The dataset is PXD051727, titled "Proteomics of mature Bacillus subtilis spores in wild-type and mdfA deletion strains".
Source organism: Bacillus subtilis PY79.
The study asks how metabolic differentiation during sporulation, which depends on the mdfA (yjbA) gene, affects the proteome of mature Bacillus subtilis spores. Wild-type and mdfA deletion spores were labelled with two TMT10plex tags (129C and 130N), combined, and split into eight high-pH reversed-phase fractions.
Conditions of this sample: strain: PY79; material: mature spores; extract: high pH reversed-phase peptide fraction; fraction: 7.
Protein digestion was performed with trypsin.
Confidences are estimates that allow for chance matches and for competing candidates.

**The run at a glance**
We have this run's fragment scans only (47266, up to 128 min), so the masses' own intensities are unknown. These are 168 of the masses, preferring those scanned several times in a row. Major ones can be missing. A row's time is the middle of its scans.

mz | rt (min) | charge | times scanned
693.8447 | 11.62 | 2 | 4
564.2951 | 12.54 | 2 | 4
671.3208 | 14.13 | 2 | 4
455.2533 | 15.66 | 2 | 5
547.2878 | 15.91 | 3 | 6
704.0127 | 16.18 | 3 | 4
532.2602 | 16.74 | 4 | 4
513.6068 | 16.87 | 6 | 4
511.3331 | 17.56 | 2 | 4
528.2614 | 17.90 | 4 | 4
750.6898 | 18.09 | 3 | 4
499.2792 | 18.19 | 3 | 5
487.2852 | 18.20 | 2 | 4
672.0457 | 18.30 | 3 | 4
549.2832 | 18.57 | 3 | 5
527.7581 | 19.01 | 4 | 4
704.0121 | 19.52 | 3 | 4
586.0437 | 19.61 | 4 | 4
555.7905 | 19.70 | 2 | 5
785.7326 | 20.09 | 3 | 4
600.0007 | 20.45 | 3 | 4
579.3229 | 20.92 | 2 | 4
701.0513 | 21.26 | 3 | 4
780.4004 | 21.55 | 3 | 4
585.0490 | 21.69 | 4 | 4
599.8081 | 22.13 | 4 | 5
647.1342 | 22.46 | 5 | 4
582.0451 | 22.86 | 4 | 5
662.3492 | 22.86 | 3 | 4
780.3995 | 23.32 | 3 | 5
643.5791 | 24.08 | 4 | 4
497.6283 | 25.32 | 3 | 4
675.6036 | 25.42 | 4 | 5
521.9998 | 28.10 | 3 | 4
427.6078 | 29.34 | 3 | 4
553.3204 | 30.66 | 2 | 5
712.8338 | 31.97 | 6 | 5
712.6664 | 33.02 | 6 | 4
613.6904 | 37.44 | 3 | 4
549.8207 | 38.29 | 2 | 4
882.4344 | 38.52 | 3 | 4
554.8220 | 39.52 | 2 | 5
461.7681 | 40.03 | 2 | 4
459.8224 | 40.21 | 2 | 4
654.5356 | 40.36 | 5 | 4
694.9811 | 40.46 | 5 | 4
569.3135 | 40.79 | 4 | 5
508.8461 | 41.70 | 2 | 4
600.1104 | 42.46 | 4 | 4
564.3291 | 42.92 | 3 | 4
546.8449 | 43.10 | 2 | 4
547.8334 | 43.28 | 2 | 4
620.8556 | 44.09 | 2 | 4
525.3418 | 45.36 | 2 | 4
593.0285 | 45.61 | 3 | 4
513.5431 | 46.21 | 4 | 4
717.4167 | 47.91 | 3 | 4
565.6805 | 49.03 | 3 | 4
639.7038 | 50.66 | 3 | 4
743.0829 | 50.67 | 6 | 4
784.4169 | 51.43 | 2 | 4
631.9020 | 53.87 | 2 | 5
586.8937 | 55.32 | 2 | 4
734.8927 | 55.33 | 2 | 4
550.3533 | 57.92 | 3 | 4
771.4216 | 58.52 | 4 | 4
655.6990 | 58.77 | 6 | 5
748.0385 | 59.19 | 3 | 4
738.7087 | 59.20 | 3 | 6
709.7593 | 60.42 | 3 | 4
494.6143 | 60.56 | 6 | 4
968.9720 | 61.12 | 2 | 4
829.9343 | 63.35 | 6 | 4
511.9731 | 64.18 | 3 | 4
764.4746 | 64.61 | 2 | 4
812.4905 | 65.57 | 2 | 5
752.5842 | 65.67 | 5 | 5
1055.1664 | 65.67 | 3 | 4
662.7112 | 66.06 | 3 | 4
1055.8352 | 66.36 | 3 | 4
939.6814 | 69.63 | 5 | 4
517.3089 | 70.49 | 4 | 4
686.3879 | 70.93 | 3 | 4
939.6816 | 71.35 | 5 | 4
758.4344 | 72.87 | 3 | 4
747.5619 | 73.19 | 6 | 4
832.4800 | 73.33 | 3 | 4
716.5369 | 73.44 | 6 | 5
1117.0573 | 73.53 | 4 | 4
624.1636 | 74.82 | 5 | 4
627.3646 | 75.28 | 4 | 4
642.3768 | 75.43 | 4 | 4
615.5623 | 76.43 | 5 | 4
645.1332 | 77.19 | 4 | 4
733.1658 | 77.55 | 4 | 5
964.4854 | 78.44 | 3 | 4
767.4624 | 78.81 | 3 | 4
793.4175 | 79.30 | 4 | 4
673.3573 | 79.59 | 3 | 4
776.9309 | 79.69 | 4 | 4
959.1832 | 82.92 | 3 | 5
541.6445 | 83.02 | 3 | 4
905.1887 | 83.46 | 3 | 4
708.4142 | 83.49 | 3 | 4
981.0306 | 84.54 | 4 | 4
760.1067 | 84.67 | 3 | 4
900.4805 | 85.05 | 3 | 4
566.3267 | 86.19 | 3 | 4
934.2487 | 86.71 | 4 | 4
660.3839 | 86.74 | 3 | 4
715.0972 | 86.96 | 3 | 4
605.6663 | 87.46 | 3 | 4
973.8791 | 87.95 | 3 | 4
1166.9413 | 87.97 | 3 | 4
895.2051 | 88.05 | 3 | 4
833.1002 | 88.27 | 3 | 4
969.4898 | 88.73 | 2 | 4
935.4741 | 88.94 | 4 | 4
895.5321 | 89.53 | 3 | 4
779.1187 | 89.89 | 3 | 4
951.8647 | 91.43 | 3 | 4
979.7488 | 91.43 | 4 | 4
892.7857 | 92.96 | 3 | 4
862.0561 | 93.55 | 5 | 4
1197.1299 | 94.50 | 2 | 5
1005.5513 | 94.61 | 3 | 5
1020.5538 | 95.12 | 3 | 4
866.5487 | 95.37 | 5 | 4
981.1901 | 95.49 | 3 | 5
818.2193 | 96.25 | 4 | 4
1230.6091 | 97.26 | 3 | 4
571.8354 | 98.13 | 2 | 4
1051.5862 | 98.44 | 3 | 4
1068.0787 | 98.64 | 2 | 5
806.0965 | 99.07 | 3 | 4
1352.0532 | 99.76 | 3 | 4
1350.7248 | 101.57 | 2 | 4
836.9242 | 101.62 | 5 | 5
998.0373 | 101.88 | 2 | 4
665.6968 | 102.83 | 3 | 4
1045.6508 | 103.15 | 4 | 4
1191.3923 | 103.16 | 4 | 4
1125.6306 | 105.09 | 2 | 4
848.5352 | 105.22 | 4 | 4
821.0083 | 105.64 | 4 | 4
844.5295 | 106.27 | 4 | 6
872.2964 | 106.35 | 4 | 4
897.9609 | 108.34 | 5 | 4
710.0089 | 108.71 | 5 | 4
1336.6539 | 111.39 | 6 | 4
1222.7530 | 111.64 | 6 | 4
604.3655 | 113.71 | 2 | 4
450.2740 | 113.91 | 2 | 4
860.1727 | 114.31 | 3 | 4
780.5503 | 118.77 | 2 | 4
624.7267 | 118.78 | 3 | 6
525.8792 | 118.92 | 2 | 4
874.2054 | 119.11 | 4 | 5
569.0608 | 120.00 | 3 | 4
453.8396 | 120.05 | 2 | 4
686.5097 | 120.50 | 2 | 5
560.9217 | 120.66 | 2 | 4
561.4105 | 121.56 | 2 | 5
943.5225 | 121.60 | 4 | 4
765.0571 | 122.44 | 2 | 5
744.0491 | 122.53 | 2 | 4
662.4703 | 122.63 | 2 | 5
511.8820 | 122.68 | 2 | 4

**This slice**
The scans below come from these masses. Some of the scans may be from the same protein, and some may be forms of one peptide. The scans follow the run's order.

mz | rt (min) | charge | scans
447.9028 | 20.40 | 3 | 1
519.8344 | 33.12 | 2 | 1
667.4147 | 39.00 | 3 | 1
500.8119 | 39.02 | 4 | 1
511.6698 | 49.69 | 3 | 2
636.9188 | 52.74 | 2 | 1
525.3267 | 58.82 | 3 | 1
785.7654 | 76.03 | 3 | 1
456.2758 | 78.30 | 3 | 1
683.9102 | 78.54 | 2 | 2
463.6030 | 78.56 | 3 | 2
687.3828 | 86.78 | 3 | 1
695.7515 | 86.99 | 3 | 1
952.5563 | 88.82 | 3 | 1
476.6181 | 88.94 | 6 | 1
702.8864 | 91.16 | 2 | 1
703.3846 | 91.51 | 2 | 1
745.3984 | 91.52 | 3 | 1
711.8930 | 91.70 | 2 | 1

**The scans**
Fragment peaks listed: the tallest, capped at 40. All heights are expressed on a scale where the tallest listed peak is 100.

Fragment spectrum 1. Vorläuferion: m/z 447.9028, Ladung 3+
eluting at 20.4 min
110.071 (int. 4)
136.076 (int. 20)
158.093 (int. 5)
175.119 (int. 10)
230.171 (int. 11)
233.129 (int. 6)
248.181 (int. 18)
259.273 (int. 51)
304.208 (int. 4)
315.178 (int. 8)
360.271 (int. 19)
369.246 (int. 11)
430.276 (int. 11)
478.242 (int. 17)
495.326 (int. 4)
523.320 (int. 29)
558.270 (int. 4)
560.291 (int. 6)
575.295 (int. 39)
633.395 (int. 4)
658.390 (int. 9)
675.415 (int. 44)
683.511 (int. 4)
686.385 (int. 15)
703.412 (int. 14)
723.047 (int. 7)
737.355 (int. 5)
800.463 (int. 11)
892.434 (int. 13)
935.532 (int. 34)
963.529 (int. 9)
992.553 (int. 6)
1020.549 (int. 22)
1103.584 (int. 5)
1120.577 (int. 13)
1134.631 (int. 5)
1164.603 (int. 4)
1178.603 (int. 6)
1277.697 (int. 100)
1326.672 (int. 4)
What each peak is:
| m/z | ion |
|---|---|
| 136.076 | imm Y |
| 158.093 | y1-NH3+ |
| 175.119 | y1+ |
| 230.171 | cleaved tag |
| 315.178 | y3-CH4SO+ |
| 478.242 | y4-CH4SO+ |
| 523.320 | b3-NH3+ |
| 575.295 | b8-H2O++ |
| 675.415 | a4+ |
| 686.385 | b4-NH3+ |
| 703.412 | b4+ |
| 800.463 | b5+ |
| 892.434 | y8-CH4SO+ |
| 935.532 | a6+ |
| 963.529 | b6+ |
| 992.553 | a7+ |
| 1020.549 | b7+ |
| 1103.584 | b8-CH4SO+ |
What it could be: {"(tmt)-RPGYPYGM(ox)R": "99%"}
Protein: AB hydrolase superfamily protein YisY (yisY, O06734)

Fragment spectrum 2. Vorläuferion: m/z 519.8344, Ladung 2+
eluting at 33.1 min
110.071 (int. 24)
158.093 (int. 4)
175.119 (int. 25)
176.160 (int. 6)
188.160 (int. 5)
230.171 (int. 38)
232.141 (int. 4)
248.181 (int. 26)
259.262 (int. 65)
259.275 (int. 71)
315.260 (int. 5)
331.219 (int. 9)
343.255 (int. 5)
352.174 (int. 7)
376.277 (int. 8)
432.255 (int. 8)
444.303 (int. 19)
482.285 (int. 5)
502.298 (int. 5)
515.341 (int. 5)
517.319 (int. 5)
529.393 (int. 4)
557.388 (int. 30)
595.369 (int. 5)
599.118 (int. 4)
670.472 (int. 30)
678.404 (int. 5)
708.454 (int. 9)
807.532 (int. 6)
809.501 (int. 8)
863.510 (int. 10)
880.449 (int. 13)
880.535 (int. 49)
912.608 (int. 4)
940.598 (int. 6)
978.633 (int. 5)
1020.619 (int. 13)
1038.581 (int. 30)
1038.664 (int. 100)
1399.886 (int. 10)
What each peak is:
| m/z | ion |
|---|---|
| 110.071 | imm H |
| 158.093 | y1-NH3+ |
| 175.119 | y1+ |
| 230.171 | cleaved tag |
| 232.141 | y2+ |
| 331.219 | b1+ |
| 352.174 | y3-NH3+ |
| 444.303 | b2+ |
| 482.285 | y4+ |
| 529.393 | a3+ |
| 557.388 | b3+ |
| 595.369 | y5+ |
| 670.472 | b4+ |
| 708.454 | y6+ |
| 807.532 | b5+ |
| 1038.664 | prec+ |
What it could be: {"(tmt)-TLILHGR": "99%"}
Protein: AB hydrolase superfamily protein YisY (yisY, O06734)

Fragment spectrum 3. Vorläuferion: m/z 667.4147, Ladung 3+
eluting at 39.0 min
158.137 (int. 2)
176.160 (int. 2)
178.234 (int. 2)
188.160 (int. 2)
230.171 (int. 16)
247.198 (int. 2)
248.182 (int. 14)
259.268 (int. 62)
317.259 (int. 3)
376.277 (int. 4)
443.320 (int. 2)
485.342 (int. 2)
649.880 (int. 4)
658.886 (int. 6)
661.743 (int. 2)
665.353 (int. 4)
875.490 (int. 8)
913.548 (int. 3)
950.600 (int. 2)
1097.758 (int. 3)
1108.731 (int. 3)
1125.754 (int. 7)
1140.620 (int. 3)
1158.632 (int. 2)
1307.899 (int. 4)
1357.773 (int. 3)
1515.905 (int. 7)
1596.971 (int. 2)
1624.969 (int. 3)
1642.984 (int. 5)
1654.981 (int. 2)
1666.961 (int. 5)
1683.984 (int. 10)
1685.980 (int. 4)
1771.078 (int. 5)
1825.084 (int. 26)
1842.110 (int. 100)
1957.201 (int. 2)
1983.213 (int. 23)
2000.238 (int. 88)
What each peak is:
| m/z | ion |
|---|---|
| 230.171 | cleaved tag |
| 376.277 | y1+ |
| 485.342 | b2+ |
| 661.743 | prec-NH3+++ |
| 665.353 | y3+ |
| 875.490 | y5+ |
| 1097.758 | a6+ |
| 1108.731 | b6-NH3+ |
| 1125.754 | b6+ |
| 1515.905 | y9+ |
| 1596.971 | a10+ |
| 1624.969 | b10+ |
| 1654.981 | y10-NH3+ |
| 2000.238 | prec+ |
What it could be: {"(tmt)-VRPSVK(tmt)PIC(cam)EK(tmt)": "90%"}
Protein: Large ribosomal subunit protein bL36 (rpmJ, P20278)

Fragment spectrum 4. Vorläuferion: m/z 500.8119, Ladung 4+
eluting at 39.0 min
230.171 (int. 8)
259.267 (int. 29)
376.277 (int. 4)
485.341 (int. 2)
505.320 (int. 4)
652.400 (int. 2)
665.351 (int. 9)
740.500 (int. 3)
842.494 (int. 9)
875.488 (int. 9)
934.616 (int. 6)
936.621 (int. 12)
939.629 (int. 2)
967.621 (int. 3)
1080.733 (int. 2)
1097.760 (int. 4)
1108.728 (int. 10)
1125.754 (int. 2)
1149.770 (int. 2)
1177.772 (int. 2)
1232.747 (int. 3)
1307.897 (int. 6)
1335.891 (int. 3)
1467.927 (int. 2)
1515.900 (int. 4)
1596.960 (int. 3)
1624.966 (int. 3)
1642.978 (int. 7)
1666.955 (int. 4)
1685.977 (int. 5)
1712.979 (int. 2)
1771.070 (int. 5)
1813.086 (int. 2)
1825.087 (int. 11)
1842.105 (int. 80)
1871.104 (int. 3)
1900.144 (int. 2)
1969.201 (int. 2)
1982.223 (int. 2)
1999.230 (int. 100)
Same neutral mass as scan 3, in a different charge state and at about the same time. The peaks in common include scan 3's b2+, b6+, b10+, y1+, y3+, y5+ and y9+.
What each peak is:
| m/z | ion |
|---|---|
| 230.171 | cleaved tag |
| 376.277 | y1+ |
| 485.341 | b2+ |
| 505.320 | y2+ |
| 652.400 | b4-NH3+ |
| 665.351 | y3+ |
| 875.488 | y5+ |
| 1097.760 | a6+ |
| 1108.728 | b6-NH3+ |
| 1125.754 | b6+ |
| 1232.747 | y6+ |
| 1307.897 | a8+ |
| 1335.891 | b8+ |
| 1515.900 | y9+ |
| 1624.966 | b10+ |
What it could be: {"(tmt)-VRPSVK(tmt)PIC(cam)EK(tmt)": "90%"}
Protein: Large ribosomal subunit protein bL36 (rpmJ, P20278)

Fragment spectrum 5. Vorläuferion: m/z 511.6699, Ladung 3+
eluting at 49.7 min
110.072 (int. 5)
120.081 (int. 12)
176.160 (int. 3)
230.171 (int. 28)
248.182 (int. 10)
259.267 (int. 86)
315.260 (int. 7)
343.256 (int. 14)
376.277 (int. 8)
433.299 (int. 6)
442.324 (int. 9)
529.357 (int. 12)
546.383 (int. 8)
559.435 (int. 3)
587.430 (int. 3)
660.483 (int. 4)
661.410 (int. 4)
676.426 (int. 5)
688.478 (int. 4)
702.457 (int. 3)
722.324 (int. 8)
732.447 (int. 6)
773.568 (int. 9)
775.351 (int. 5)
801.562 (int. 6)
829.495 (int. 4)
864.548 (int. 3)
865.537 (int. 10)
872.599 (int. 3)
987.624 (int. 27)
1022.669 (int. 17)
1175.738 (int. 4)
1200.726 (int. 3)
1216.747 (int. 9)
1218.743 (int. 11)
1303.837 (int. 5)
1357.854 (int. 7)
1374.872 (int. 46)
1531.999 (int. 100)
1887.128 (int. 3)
What each peak is:
| m/z | ion |
|---|---|
| 230.171 | cleaved tag |
| 376.277 | y1+ |
| 433.299 | y2+ |
| 529.357 | y3-NH3+ |
| 546.383 | y3+ |
| 559.435 | a1+ |
| 587.430 | b1+ |
| 660.483 | a2+ |
| 661.410 | y4+ |
| 688.478 | b2+ |
| 732.447 | y5+ |
| 773.568 | a3+ |
| 801.562 | b3+ |
| 872.599 | b4+ |
| 987.624 | b5+ |
What it could be: {"(tmt)-K(tmt)TLADLGK(tmt)": "99%"}
Protein: AB hydrolase superfamily protein YisY (yisY, O06734)

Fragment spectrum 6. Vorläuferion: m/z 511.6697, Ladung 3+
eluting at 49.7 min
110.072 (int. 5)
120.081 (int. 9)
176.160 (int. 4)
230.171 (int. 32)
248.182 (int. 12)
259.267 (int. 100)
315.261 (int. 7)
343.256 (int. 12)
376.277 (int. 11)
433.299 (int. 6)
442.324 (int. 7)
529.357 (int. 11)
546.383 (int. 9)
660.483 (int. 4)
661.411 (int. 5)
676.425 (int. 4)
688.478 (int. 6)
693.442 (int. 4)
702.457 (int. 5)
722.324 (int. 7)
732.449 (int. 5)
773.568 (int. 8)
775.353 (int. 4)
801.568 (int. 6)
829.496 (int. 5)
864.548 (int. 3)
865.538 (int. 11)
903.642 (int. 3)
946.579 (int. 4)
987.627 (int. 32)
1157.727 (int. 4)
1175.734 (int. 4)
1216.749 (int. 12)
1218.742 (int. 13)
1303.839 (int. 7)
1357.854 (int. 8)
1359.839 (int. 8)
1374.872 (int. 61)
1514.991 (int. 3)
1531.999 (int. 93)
Same precursor as scan 5 and at about the same time. The peaks in common include scan 5's b2+, b3+, b5+, y1+, y2+, y3+, y4+ and y5+.
What each peak is:
| m/z | ion |
|---|---|
| 230.171 | cleaved tag |
| 376.277 | y1+ |
| 433.299 | y2+ |
| 529.357 | y3-NH3+ |
| 546.383 | y3+ |
| 660.483 | a2+ |
| 661.411 | y4+ |
| 688.478 | b2+ |
| 732.449 | y5+ |
| 773.568 | a3+ |
| 801.568 | b3+ |
| 946.579 | y7+ |
| 987.627 | b5+ |
| 1157.727 | b7+ |
What it could be: {"(tmt)-K(tmt)TLADLGK(tmt)": "99%"}
Protein: AB hydrolase superfamily protein YisY (yisY, O06734)

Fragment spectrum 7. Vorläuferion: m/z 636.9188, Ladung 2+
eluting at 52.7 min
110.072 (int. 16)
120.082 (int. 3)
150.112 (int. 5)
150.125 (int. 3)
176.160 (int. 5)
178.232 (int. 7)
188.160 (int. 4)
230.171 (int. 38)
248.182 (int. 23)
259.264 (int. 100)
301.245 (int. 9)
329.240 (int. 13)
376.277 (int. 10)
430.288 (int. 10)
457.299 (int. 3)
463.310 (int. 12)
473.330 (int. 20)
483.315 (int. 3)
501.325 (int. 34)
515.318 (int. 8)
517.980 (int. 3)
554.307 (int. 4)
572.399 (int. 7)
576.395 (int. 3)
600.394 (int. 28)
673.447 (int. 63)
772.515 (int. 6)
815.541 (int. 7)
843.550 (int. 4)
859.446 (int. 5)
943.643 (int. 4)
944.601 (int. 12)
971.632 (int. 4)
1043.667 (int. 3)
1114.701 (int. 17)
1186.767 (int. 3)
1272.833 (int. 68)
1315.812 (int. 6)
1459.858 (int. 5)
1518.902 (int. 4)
What each peak is:
| m/z | ion |
|---|---|
| 230.171 | cleaved tag |
| 301.245 | a1+ |
| 329.240 | b1+ |
| 376.277 | y1+ |
| 430.288 | b2+ |
| 463.310 | y2+ |
| 473.330 | a3+ |
| 483.315 | b3-H2O+ |
| 501.325 | b3+ |
| 572.399 | a4+ |
| 576.395 | y3+ |
| 600.394 | b4+ |
| 673.447 | y4+ |
| 772.515 | y5+ |
| 843.550 | y6+ |
| 944.601 | y7+ |
| 1272.833 | prec+ |
What it could be: {"(tmt)-VTAVPLSK(tmt)": "99%"}
Protein: Uncharacterized HTH-type transcriptional regulator YulB (yulB, O05261)
Apparently also in the isolation window: (tmt)-LK(tmt)DGVLTESGSHSFAPGAGPR [z=4] - y6+ 554.307, b3+ 815.541, y9+ 859.446, b5+ 971.632

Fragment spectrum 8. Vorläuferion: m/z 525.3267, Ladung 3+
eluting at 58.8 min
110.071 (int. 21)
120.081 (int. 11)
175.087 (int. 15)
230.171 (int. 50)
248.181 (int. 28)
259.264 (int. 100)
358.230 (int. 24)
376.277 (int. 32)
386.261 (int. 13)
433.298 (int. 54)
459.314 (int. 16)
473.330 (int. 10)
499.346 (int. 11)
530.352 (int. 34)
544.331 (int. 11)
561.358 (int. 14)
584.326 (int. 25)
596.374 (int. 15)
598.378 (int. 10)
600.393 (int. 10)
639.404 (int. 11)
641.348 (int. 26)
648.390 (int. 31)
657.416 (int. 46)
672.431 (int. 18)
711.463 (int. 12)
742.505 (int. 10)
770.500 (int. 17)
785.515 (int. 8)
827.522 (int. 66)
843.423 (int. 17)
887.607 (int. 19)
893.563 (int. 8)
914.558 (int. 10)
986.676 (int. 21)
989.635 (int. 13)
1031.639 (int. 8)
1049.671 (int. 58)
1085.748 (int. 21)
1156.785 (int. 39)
What each peak is:
| m/z | ion |
|---|---|
| 230.171 | cleaved tag |
| 376.277 | y1+ |
| 386.261 | b2+ |
| 433.298 | y2+ |
| 499.346 | b3+ |
| 544.331 | y3-NH3+ |
| 561.358 | y3+ |
| 600.393 | b4+ |
| 639.404 | b5-H2O+ |
| 648.390 | y4+ |
| 657.416 | b5+ |
| 742.505 | a6+ |
| 770.500 | b6+ |
| 827.522 | b7+ |
What it could be: {"(tmt)-VGITGLGVSQGK(tmt)": "99%"}
Protein: Uncharacterized protein YclG (yclG, P94409)

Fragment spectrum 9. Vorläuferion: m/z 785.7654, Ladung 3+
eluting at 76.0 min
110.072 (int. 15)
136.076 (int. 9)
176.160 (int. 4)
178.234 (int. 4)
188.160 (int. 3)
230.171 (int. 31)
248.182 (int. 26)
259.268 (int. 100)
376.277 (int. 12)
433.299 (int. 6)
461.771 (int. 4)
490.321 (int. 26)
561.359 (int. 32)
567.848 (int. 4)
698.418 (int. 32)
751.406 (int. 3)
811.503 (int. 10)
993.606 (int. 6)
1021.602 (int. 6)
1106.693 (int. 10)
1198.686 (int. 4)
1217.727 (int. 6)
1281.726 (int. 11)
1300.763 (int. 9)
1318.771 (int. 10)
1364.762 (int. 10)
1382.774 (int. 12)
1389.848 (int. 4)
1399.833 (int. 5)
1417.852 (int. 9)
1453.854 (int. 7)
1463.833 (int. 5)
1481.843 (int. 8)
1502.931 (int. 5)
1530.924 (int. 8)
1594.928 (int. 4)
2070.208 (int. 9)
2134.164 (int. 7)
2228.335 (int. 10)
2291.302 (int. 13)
What each peak is:
| m/z | ion |
|---|---|
| 136.076 | imm Y |
| 230.171 | cleaved tag |
| 376.277 | y1+ |
| 433.299 | y2+ |
| 751.406 | b4+ |
What it could be: {"(tmt)-MYVQLYM(ox)DK(tmt)FEGK(tmt)": "75%", "(tmt)-M(ox)YVQLYMDK(tmt)FEGK(tmt)": "10%"}
The fragments leave the site open.
Protein: Uncharacterized membrane protein YlbC (ylbC, O34586)

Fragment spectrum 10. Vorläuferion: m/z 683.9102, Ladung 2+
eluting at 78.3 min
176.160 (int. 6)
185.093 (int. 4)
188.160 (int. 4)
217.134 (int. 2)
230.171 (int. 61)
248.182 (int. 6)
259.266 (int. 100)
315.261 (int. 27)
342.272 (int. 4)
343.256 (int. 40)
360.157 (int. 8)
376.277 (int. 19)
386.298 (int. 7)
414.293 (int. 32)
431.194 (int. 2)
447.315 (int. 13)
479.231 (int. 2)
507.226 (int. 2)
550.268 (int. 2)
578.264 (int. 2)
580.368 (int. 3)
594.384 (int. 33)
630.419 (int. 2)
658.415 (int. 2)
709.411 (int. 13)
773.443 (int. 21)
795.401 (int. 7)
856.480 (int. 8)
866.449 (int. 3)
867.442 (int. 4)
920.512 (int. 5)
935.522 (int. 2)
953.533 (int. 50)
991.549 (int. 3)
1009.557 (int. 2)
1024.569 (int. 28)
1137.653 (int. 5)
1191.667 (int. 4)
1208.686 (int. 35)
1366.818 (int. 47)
What each peak is:
| m/z | ion |
|---|---|
| 230.171 | cleaved tag |
| 315.261 | a1+ |
| 343.256 | b1+ |
| 360.157 | internal PFD |
| 376.277 | y1+ |
| 386.298 | a2+ |
| 414.293 | b2+ |
| 431.194 | internal APFD |
| 447.315 | y2+ |
| 507.226 | internal PFDF |
| 578.264 | internal PFDFA |
| 594.384 | y3+ |
| 630.419 | a4+ |
| 658.415 | b4+ |
| 709.411 | y4+ |
| 773.443 | b5+ |
| 856.480 | y5+ |
| 920.512 | b6+ |
| 935.522 | y6-H2O+ |
| 953.533 | y6+ |
| 991.549 | b7+ |
| 1024.569 | y7+ |
| 1366.818 | prec+ |
What it could be: {"(tmt)-IAPFDFAK(tmt)": "99%"}
Protein: AB hydrolase superfamily protein YisY (yisY, O06734)

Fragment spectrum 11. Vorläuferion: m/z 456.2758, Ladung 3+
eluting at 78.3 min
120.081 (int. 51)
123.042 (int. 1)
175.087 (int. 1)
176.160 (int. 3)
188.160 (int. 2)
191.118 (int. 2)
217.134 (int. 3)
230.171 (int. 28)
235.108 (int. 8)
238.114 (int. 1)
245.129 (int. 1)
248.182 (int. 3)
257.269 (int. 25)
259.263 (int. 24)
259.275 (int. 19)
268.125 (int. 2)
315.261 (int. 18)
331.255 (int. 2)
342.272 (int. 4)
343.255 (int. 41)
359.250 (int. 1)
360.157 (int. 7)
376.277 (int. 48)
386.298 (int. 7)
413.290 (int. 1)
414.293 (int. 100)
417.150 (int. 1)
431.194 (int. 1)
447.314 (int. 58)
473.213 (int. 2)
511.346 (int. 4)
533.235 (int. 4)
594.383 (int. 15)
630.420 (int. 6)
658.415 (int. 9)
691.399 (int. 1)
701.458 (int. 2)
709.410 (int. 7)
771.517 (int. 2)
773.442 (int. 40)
Same neutral mass as scan 10, at another charge and at about the same time. The peaks in common include scan 10's b1+, b2+, b4+, b5+, y1+, y2+, y3+ and y4+.
What each peak is:
| m/z | ion |
|---|---|
| 120.081 | imm F |
| 217.134 | internal PF-CO |
| 230.171 | cleaved tag |
| 245.129 | internal PF |
| 315.261 | a1+ |
| 343.255 | b1+ |
| 359.250 | y1-NH3+ |
| 360.157 | internal PFD |
| 376.277 | y1+ |
| 386.298 | a2+ |
| 414.293 | b2+ |
| 431.194 | internal APFD |
| 447.314 | y2+ |
| 511.346 | b3+ |
| 594.383 | y3+ |
| 630.420 | a4+ |
| 658.415 | b4+ |
| 691.399 | y4-H2O+ |
| 709.410 | y4+ |
| 773.442 | b5+ |
What it could be: {"(tmt)-IAPFDFAK(tmt)": "99%"}
Protein: AB hydrolase superfamily protein YisY (yisY, O06734)

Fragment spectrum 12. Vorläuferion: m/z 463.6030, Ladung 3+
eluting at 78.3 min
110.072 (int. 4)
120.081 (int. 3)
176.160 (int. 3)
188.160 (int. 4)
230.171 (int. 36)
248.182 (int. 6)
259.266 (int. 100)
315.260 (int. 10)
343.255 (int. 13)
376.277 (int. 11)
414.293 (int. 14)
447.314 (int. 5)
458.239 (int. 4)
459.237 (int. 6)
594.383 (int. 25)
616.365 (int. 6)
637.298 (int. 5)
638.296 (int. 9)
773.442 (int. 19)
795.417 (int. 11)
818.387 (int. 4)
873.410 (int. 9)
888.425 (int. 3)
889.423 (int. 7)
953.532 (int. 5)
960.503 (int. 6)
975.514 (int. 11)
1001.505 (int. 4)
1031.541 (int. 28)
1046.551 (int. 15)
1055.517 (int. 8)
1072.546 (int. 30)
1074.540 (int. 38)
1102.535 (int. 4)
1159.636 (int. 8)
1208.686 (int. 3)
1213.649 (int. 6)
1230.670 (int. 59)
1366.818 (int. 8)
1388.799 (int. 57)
Against scan 10, this peptide measures about 21.98 Da heavier. Shared peaks include that scan's b1+, b2+, y1+, y2+ and y3+. Shifted by that mass: scan 10's b5+ to 795.417, y6+ to 975.514, y7+ to 1046.551.
What each peak is:
| m/z | ion |
|---|---|
| 120.081 | imm F |
| 230.171 | cleaved tag |
| 315.260 | a1+ |
| 343.255 | b1+ |
| 376.277 | y1+ |
| 414.293 | b2+ |
| 447.314 | y2+ |
| 594.383 | y3+ |
| 795.417 | b5+ |
| 975.514 | y6+ |
| 1046.551 | y7+ |
| 1388.799 | prec+ |
What it could be: {"(tmt)-IAPFDFAK(tmt) and a sodium ion in place of a proton (+21.982 Da), position not fixed by the fragments": "90%"}
Protein: AB hydrolase superfamily protein YisY (yisY, O06734)

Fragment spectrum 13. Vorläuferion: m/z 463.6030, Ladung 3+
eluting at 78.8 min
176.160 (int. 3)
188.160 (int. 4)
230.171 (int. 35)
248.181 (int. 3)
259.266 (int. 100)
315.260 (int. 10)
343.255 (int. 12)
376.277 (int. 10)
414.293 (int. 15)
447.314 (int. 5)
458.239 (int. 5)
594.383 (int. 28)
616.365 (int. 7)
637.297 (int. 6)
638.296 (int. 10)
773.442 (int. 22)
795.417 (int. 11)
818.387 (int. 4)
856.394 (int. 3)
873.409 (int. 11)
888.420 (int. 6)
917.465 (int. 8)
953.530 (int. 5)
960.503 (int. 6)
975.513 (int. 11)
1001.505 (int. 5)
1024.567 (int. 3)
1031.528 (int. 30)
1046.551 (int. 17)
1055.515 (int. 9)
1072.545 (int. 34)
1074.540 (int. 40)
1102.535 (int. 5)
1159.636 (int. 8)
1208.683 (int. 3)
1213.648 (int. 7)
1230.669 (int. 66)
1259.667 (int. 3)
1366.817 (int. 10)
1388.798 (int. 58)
Same precursor as scan 12. The peaks in common include that scan's b1+, b2+, b5+, y1+, y2+, y3+, y6+ and y7+.
What each peak is:
| m/z | ion |
|---|---|
| 230.171 | cleaved tag |
| 315.260 | a1+ |
| 343.255 | b1+ |
| 376.277 | y1+ |
| 414.293 | b2+ |
| 447.314 | y2+ |
| 594.383 | y3+ |
| 795.417 | b5+ |
| 975.513 | y6+ |
| 1046.551 | y7+ |
| 1388.798 | prec+ |
What it could be: {"(tmt)-IAPFDFAK(tmt) plus a sodium ion in place of a proton (+21.982 Da), site not determined": "90%"}
Protein: AB hydrolase superfamily protein YisY (yisY, O06734)

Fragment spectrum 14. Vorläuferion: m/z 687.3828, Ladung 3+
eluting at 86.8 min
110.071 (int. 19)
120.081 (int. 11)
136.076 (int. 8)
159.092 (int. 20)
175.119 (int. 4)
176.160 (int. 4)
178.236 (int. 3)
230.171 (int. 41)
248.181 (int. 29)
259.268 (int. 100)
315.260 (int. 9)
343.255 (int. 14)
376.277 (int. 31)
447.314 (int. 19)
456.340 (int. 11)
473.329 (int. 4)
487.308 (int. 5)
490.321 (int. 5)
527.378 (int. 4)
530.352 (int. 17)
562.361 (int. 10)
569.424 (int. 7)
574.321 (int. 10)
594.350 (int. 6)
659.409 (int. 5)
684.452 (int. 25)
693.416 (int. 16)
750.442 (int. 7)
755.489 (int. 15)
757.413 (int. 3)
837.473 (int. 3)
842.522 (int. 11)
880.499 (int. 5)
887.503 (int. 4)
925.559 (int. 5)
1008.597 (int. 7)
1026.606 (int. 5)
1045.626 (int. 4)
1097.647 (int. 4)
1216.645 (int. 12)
What each peak is:
| m/z | ion |
|---|---|
| 136.076 | imm Y |
| 159.092 | imm W |
| 230.171 | cleaved tag |
| 315.260 | a1+ |
| 343.255 | b1+ |
| 376.277 | y1+ |
| 447.314 | y2+ |
| 456.340 | b2+ |
| 530.352 | y3-CH4SO+ |
| 569.424 | b3+ |
| 594.350 | y3+ |
| 684.452 | b4+ |
| 693.416 | y4-CH4SO+ |
| 755.489 | b5+ |
| 757.413 | y4+ |
| 842.522 | b6+ |
| 925.559 | b7-H2O+ |
| 1026.606 | b8-H2O+ |
| 1097.647 | b9-H2O+ |
What it could be: {"(tmt)-IILDASTTAWYM(ox)AK(tmt) selected as M+2": "99%"}
Protein: Uncharacterized HTH-type transcriptional regulator YulB (yulB, O05261)

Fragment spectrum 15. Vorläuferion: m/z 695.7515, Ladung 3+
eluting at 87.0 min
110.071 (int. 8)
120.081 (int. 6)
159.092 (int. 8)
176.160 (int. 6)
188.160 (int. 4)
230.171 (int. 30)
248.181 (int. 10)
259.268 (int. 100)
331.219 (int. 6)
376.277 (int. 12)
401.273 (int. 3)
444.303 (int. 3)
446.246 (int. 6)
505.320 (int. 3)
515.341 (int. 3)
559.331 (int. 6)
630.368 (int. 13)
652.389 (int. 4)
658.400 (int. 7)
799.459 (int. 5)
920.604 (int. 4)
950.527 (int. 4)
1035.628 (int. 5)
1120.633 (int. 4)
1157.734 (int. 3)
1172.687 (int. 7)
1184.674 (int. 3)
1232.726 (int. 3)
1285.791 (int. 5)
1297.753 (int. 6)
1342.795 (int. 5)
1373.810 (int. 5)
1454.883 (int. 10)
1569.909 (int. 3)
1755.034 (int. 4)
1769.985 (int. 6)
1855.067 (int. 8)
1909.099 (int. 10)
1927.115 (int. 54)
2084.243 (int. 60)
What each peak is:
| m/z | ion |
|---|---|
| 120.081 | imm F |
| 230.171 | cleaved tag |
| 331.219 | b1+ |
| 376.277 | y1+ |
| 444.303 | b2+ |
| 505.320 | y2+ |
| 515.341 | b3+ |
| 630.368 | b4+ |
| 652.389 | y3+ |
| 799.459 | y4+ |
| 1157.734 | b7+ |
| 1285.791 | b8+ |
| 1454.883 | y8+ |
| 1569.909 | y9+ |
| 2084.243 | prec+ |
What it could be: {"(tmt)-TLADLGK(tmt)QFFEK(tmt) selected as M+1": "99%"}
Protein: AB hydrolase superfamily protein YisY (yisY, O06734)

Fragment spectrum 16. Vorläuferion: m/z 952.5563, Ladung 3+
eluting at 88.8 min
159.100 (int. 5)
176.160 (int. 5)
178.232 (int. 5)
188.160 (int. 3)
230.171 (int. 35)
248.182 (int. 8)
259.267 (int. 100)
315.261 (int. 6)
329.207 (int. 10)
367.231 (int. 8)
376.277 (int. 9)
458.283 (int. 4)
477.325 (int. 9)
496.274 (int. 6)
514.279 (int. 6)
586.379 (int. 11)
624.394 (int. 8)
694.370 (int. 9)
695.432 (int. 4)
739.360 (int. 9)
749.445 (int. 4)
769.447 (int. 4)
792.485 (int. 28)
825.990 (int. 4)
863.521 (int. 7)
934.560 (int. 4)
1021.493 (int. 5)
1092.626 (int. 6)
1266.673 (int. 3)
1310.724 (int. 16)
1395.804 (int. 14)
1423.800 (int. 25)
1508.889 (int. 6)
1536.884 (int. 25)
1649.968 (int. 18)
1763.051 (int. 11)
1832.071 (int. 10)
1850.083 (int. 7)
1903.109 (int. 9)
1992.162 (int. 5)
What each peak is:
| m/z | ion |
|---|---|
| 230.171 | cleaved tag |
| 367.231 | b1+ |
| 376.277 | y1+ |
| 477.325 | y2+ |
| 496.274 | b2+ |
| 586.379 | internal DK(tmt)L |
| 624.394 | y3+ |
| 695.432 | y4+ |
| 739.360 | b5+ |
| 792.485 | y5+ |
| 863.521 | y6+ |
| 934.560 | y7+ |
| 1092.626 | y9+ |
| 1310.724 | b8+ |
| 1395.804 | a9+ |
| 1423.800 | b9+ |
| 1508.889 | a10+ |
| 1536.884 | b10+ |
| 1649.968 | b11+ |
| 1763.051 | b12+ |
| 1832.071 | b13-H2O+ |
| 1850.083 | b13+ |
| 1903.109 | b14-H2O+ |
| 1992.162 | b15+ |
What it could be: {"(tmt)-HEGADVDK(tmt)LILLSAAAPAFTK(tmt) selected as M+1": "99%"}
Protein: AB hydrolase superfamily protein YisY (yisY, O06734)

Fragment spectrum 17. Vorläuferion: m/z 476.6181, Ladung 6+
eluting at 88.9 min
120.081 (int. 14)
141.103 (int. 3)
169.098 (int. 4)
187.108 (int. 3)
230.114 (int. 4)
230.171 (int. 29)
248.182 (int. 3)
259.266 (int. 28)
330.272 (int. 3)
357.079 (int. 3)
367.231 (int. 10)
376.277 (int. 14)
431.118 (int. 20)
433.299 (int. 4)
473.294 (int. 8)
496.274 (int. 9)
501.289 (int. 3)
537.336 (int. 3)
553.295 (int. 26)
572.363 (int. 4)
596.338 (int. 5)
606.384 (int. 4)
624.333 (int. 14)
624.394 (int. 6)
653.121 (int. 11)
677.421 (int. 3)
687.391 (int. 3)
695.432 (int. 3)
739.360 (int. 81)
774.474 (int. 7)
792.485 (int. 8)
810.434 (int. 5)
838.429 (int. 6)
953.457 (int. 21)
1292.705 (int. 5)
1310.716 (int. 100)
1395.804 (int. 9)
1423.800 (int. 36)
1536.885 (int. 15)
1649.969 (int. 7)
What each peak is:
| m/z | ion |
|---|---|
| 120.081 | imm F |
| 141.103 | internal AP-CO |
| 169.098 | internal AP |
| 230.114 | internal SAA |
| 230.171 | cleaved tag |
| 367.231 | b1+ |
| 376.277 | y1+ |
| 473.294 | internal DK(tmt) |
| 496.274 | b2+ |
| 553.295 | b3+ |
| 572.363 | internal VDK(tmt) |
| 596.338 | a4+ |
| 606.384 | y3-H2O+ |
| 624.333 | b4+ |
| 624.394 | y3+ |
| 677.421 | y4-H2O+ |
| 687.391 | internal DVDK(tmt) |
| 695.432 | y4+ |
| 739.360 | b5+ |
| 774.474 | y5-H2O+ |
| 792.485 | y5+ |
| 810.434 | a6+ |
| 838.429 | b6+ |
| 953.457 | b7+ |
| 1292.705 | b8-H2O+ |
| 1310.716 | b8+ |
| 1395.804 | a9+ |
| 1423.800 | b9+ |
| 1536.885 | b10+ |
| 1649.969 | b11+ |
What it could be: {"(tmt)-HEGADVDK(tmt)LILLSAAAPAFTK(tmt)": "99%"}
Protein: AB hydrolase superfamily protein YisY (yisY, O06734)

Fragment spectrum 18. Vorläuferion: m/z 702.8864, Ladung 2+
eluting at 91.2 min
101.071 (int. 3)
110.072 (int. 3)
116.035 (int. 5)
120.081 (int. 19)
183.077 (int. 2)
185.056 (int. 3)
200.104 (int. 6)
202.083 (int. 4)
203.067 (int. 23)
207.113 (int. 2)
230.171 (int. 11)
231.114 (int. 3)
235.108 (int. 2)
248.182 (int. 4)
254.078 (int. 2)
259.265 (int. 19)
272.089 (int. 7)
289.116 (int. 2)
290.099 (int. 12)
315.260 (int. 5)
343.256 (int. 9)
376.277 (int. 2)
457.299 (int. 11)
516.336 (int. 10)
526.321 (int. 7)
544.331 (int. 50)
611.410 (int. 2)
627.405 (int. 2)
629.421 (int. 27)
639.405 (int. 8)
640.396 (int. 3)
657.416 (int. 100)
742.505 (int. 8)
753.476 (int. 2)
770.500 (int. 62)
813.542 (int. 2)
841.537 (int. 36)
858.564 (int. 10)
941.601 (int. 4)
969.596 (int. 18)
What each peak is:
| m/z | ion |
|---|---|
| 101.071 | imm Q |
| 120.081 | imm F |
| 185.056 | y2-NH3+ |
| 200.104 | internal AQ |
| 202.083 | y2+ |
| 207.113 | internal FS-CO |
| 230.171 | cleaved tag |
| 235.108 | internal FS |
| 272.089 | y3-NH3+ |
| 289.116 | y3+ |
| 315.260 | a1+ |
| 343.256 | b1+ |
| 457.299 | b2+ |
| 516.336 | a3+ |
| 526.321 | b3-H2O+ |
| 544.331 | b3+ |
| 629.421 | a4+ |
| 639.405 | b4-H2O+ |
| 657.416 | b4+ |
| 742.505 | a5+ |
| 753.476 | b5-NH3+ |
| 770.500 | b5+ |
| 813.542 | a6+ |
| 841.537 | b6+ |
| 941.601 | a7+ |
| 969.596 | b7+ |
What it could be: {"(tmt)-INSLIAQFSNS(-h2o)": "45%", "(tmt)-INSLIAQFS(-h2o)NS": "45%"}
The fragments leave the site open.
Protein: AB hydrolase superfamily protein YisY (yisY, O06734)

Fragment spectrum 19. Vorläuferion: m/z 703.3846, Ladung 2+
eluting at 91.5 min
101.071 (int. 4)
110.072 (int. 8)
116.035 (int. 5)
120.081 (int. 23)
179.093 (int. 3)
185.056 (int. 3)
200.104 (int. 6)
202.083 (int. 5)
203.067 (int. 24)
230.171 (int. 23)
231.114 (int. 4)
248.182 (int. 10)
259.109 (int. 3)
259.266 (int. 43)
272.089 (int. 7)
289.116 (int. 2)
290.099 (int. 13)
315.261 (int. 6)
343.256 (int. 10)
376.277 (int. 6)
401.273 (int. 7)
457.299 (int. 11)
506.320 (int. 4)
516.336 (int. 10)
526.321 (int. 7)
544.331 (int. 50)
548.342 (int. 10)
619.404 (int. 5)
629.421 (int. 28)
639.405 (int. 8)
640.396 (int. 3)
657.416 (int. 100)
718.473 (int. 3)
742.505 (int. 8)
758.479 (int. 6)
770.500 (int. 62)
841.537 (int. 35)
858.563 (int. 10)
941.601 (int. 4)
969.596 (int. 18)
What each peak is:
| m/z | ion |
|---|---|
| 101.071 | imm Q |
| 120.081 | imm F |
| 185.056 | y2-H2O+ |
| 200.104 | internal AQ |
| 202.083 | internal NS |
| 203.067 | y2+ |
| 230.171 | cleaved tag |
| 272.089 | y3-H2O+ |
| 290.099 | y3+ |
| 315.261 | a1+ |
| 343.256 | b1+ |
| 457.299 | b2+ |
| 516.336 | a3+ |
| 526.321 | b3-H2O+ |
| 544.331 | b3+ |
| 629.421 | a4+ |
| 639.405 | b4-H2O+ |
| 657.416 | b4+ |
| 742.505 | a5+ |
| 770.500 | b5+ |
| 841.537 | b6+ |
| 941.601 | a7+ |
| 969.596 | b7+ |
What it could be: {"(tmt)-INSLIAQFSN(-nh3)S": "40%", "other": "60%"}
Protein: AB hydrolase superfamily protein YisY (yisY, O06734), if the peptide is right

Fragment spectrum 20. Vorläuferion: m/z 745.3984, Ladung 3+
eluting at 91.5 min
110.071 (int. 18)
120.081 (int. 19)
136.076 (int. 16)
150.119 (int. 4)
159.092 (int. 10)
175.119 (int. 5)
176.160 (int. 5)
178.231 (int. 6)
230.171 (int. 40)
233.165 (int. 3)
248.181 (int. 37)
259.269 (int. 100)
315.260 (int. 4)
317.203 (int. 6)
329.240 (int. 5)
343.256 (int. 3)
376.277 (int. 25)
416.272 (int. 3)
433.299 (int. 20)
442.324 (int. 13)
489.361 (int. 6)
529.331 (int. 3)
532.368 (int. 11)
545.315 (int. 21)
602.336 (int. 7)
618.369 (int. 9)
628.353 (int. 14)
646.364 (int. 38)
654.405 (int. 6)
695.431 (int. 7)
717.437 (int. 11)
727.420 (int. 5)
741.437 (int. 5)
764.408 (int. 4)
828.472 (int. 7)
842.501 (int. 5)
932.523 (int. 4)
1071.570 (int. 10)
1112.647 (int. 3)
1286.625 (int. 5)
What each peak is:
| m/z | ion |
|---|---|
| 120.081 | imm F |
| 136.076 | imm Y |
| 159.092 | imm W |
| 230.171 | cleaved tag |
| 329.240 | b1+ |
| 376.277 | y1+ |
| 416.272 | y2-NH3+ |
| 433.299 | y2+ |
| 442.324 | b2+ |
| 532.368 | y3+ |
| 654.405 | b4+ |
| 695.431 | y4+ |
| 741.437 | b5+ |
| 828.472 | b6+ |
| 842.501 | y5+ |
| 1071.570 | b8+ |
What it could be: {"(tmt)-VIPN(deam)SSWGYSAFYVGK(tmt)": "95%"}
Protein: Uncharacterized protein YclG (yclG, P94409)

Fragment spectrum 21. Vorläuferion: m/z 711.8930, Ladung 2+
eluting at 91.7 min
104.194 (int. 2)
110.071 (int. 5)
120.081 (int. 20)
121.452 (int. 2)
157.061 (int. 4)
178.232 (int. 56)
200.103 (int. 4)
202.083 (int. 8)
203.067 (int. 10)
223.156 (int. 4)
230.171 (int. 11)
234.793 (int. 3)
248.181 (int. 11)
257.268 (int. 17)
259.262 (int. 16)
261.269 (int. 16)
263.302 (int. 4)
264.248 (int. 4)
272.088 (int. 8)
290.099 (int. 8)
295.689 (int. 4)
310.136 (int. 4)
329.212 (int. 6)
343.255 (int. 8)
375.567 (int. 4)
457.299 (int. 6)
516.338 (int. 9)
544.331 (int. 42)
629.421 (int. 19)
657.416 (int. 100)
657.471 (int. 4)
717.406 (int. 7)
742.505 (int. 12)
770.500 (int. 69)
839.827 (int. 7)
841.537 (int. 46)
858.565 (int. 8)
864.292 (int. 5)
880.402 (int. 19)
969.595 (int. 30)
What each peak is:
| m/z | ion |
|---|---|
| 120.081 | imm F |
| 200.103 | internal AQ |
| 202.083 | y2-H2O+ |
| 203.067 | y2-NH3+ |
| 230.171 | cleaved tag |
| 290.099 | y3-NH3+ |
| 343.255 | b1+ |
| 457.299 | b2+ |
| 516.338 | a3+ |
| 544.331 | b3+ |
| 629.421 | a4+ |
| 657.416 | b4+ |
| 742.505 | a5+ |
| 770.500 | b5+ |
| 841.537 | b6+ |
| 969.595 | b7+ |
What it could be: {"(tmt)-INSLIAQFSNS": "99%"}
Protein: AB hydrolase superfamily protein YisY (yisY, O06734)

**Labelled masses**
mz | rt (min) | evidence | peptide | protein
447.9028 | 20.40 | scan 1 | (tmt)-RPGYPYGM(ox)R | yisY
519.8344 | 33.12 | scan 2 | (tmt)-TLILHGR | yisY
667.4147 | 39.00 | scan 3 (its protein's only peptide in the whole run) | (tmt)-VRPSVK(tmt)PIC(cam)EK(tmt) | rpmJ (rests on one peptide)
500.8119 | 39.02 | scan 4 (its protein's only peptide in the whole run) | (tmt)-VRPSVK(tmt)PIC(cam)EK(tmt) | rpmJ (rests on one peptide)
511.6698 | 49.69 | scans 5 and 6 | (tmt)-K(tmt)TLADLGK(tmt) | yisY
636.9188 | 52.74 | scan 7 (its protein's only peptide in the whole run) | (tmt)-VTAVPLSK(tmt) | yulB (rests on one peptide)
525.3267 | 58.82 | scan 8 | (tmt)-VGITGLGVSQGK(tmt) | yclG
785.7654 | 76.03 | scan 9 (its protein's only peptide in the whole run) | (tmt)-MYVQLYM(ox)DK(tmt)FEGK(tmt) (site uncertain) | ylbC (rests on one peptide)
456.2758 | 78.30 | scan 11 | (tmt)-IAPFDFAK(tmt) | yisY
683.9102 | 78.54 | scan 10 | (tmt)-IAPFDFAK(tmt) | yisY
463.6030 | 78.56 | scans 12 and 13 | (tmt)-IAPFDFAK(tmt) + a sodium ion in place of a proton (+21.982 Da) (site open) | yisY
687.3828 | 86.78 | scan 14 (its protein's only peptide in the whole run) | (tmt)-IILDASTTAWYM(ox)AK(tmt) selected as M+2 | yulB (rests on one peptide)
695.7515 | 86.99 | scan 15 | (tmt)-TLADLGK(tmt)QFFEK(tmt) selected as M+1 | yisY
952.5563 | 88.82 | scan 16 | (tmt)-HEGADVDK(tmt)LILLSAAAPAFTK(tmt) selected as M+1 | yisY
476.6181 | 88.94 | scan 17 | (tmt)-HEGADVDK(tmt)LILLSAAAPAFTK(tmt) | yisY
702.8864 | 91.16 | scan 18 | (tmt)-INSLIAQFSNS(-h2o) (site uncertain) | yisY
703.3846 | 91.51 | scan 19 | (tmt)-INSLIAQFSN(-nh3)S (only a guess) | yisY, if the peptide is right
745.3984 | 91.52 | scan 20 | (tmt)-VIPN(deam)SSWGYSAFYVGK(tmt) | yclG
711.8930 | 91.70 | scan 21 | (tmt)-INSLIAQFSNS | yisY

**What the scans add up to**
- Scans 1, 2, 5, 6, 10, 11, 12, 13, 15, 16, 17, 18 and 21: 7 peptides of AB hydrolase superfamily protein YisY (yisY, O06734). These scans cover residues 109-138, 155-167, 212-218, 222-229 and 258-268 of its 268 residues. Scan 19 may belong here too.
- Scans 7 and 14: 2 peptides of Uncharacterized HTH-type transcriptional regulator YulB (yulB, O05261). These scans cover residues 96-109 and 249-256 of its 258 residues.
- Scans 8 and 20: 2 peptides of Uncharacterized protein YclG (yclG, P94409). These scans cover residues 84-99 and 300-311 of its 584 residues.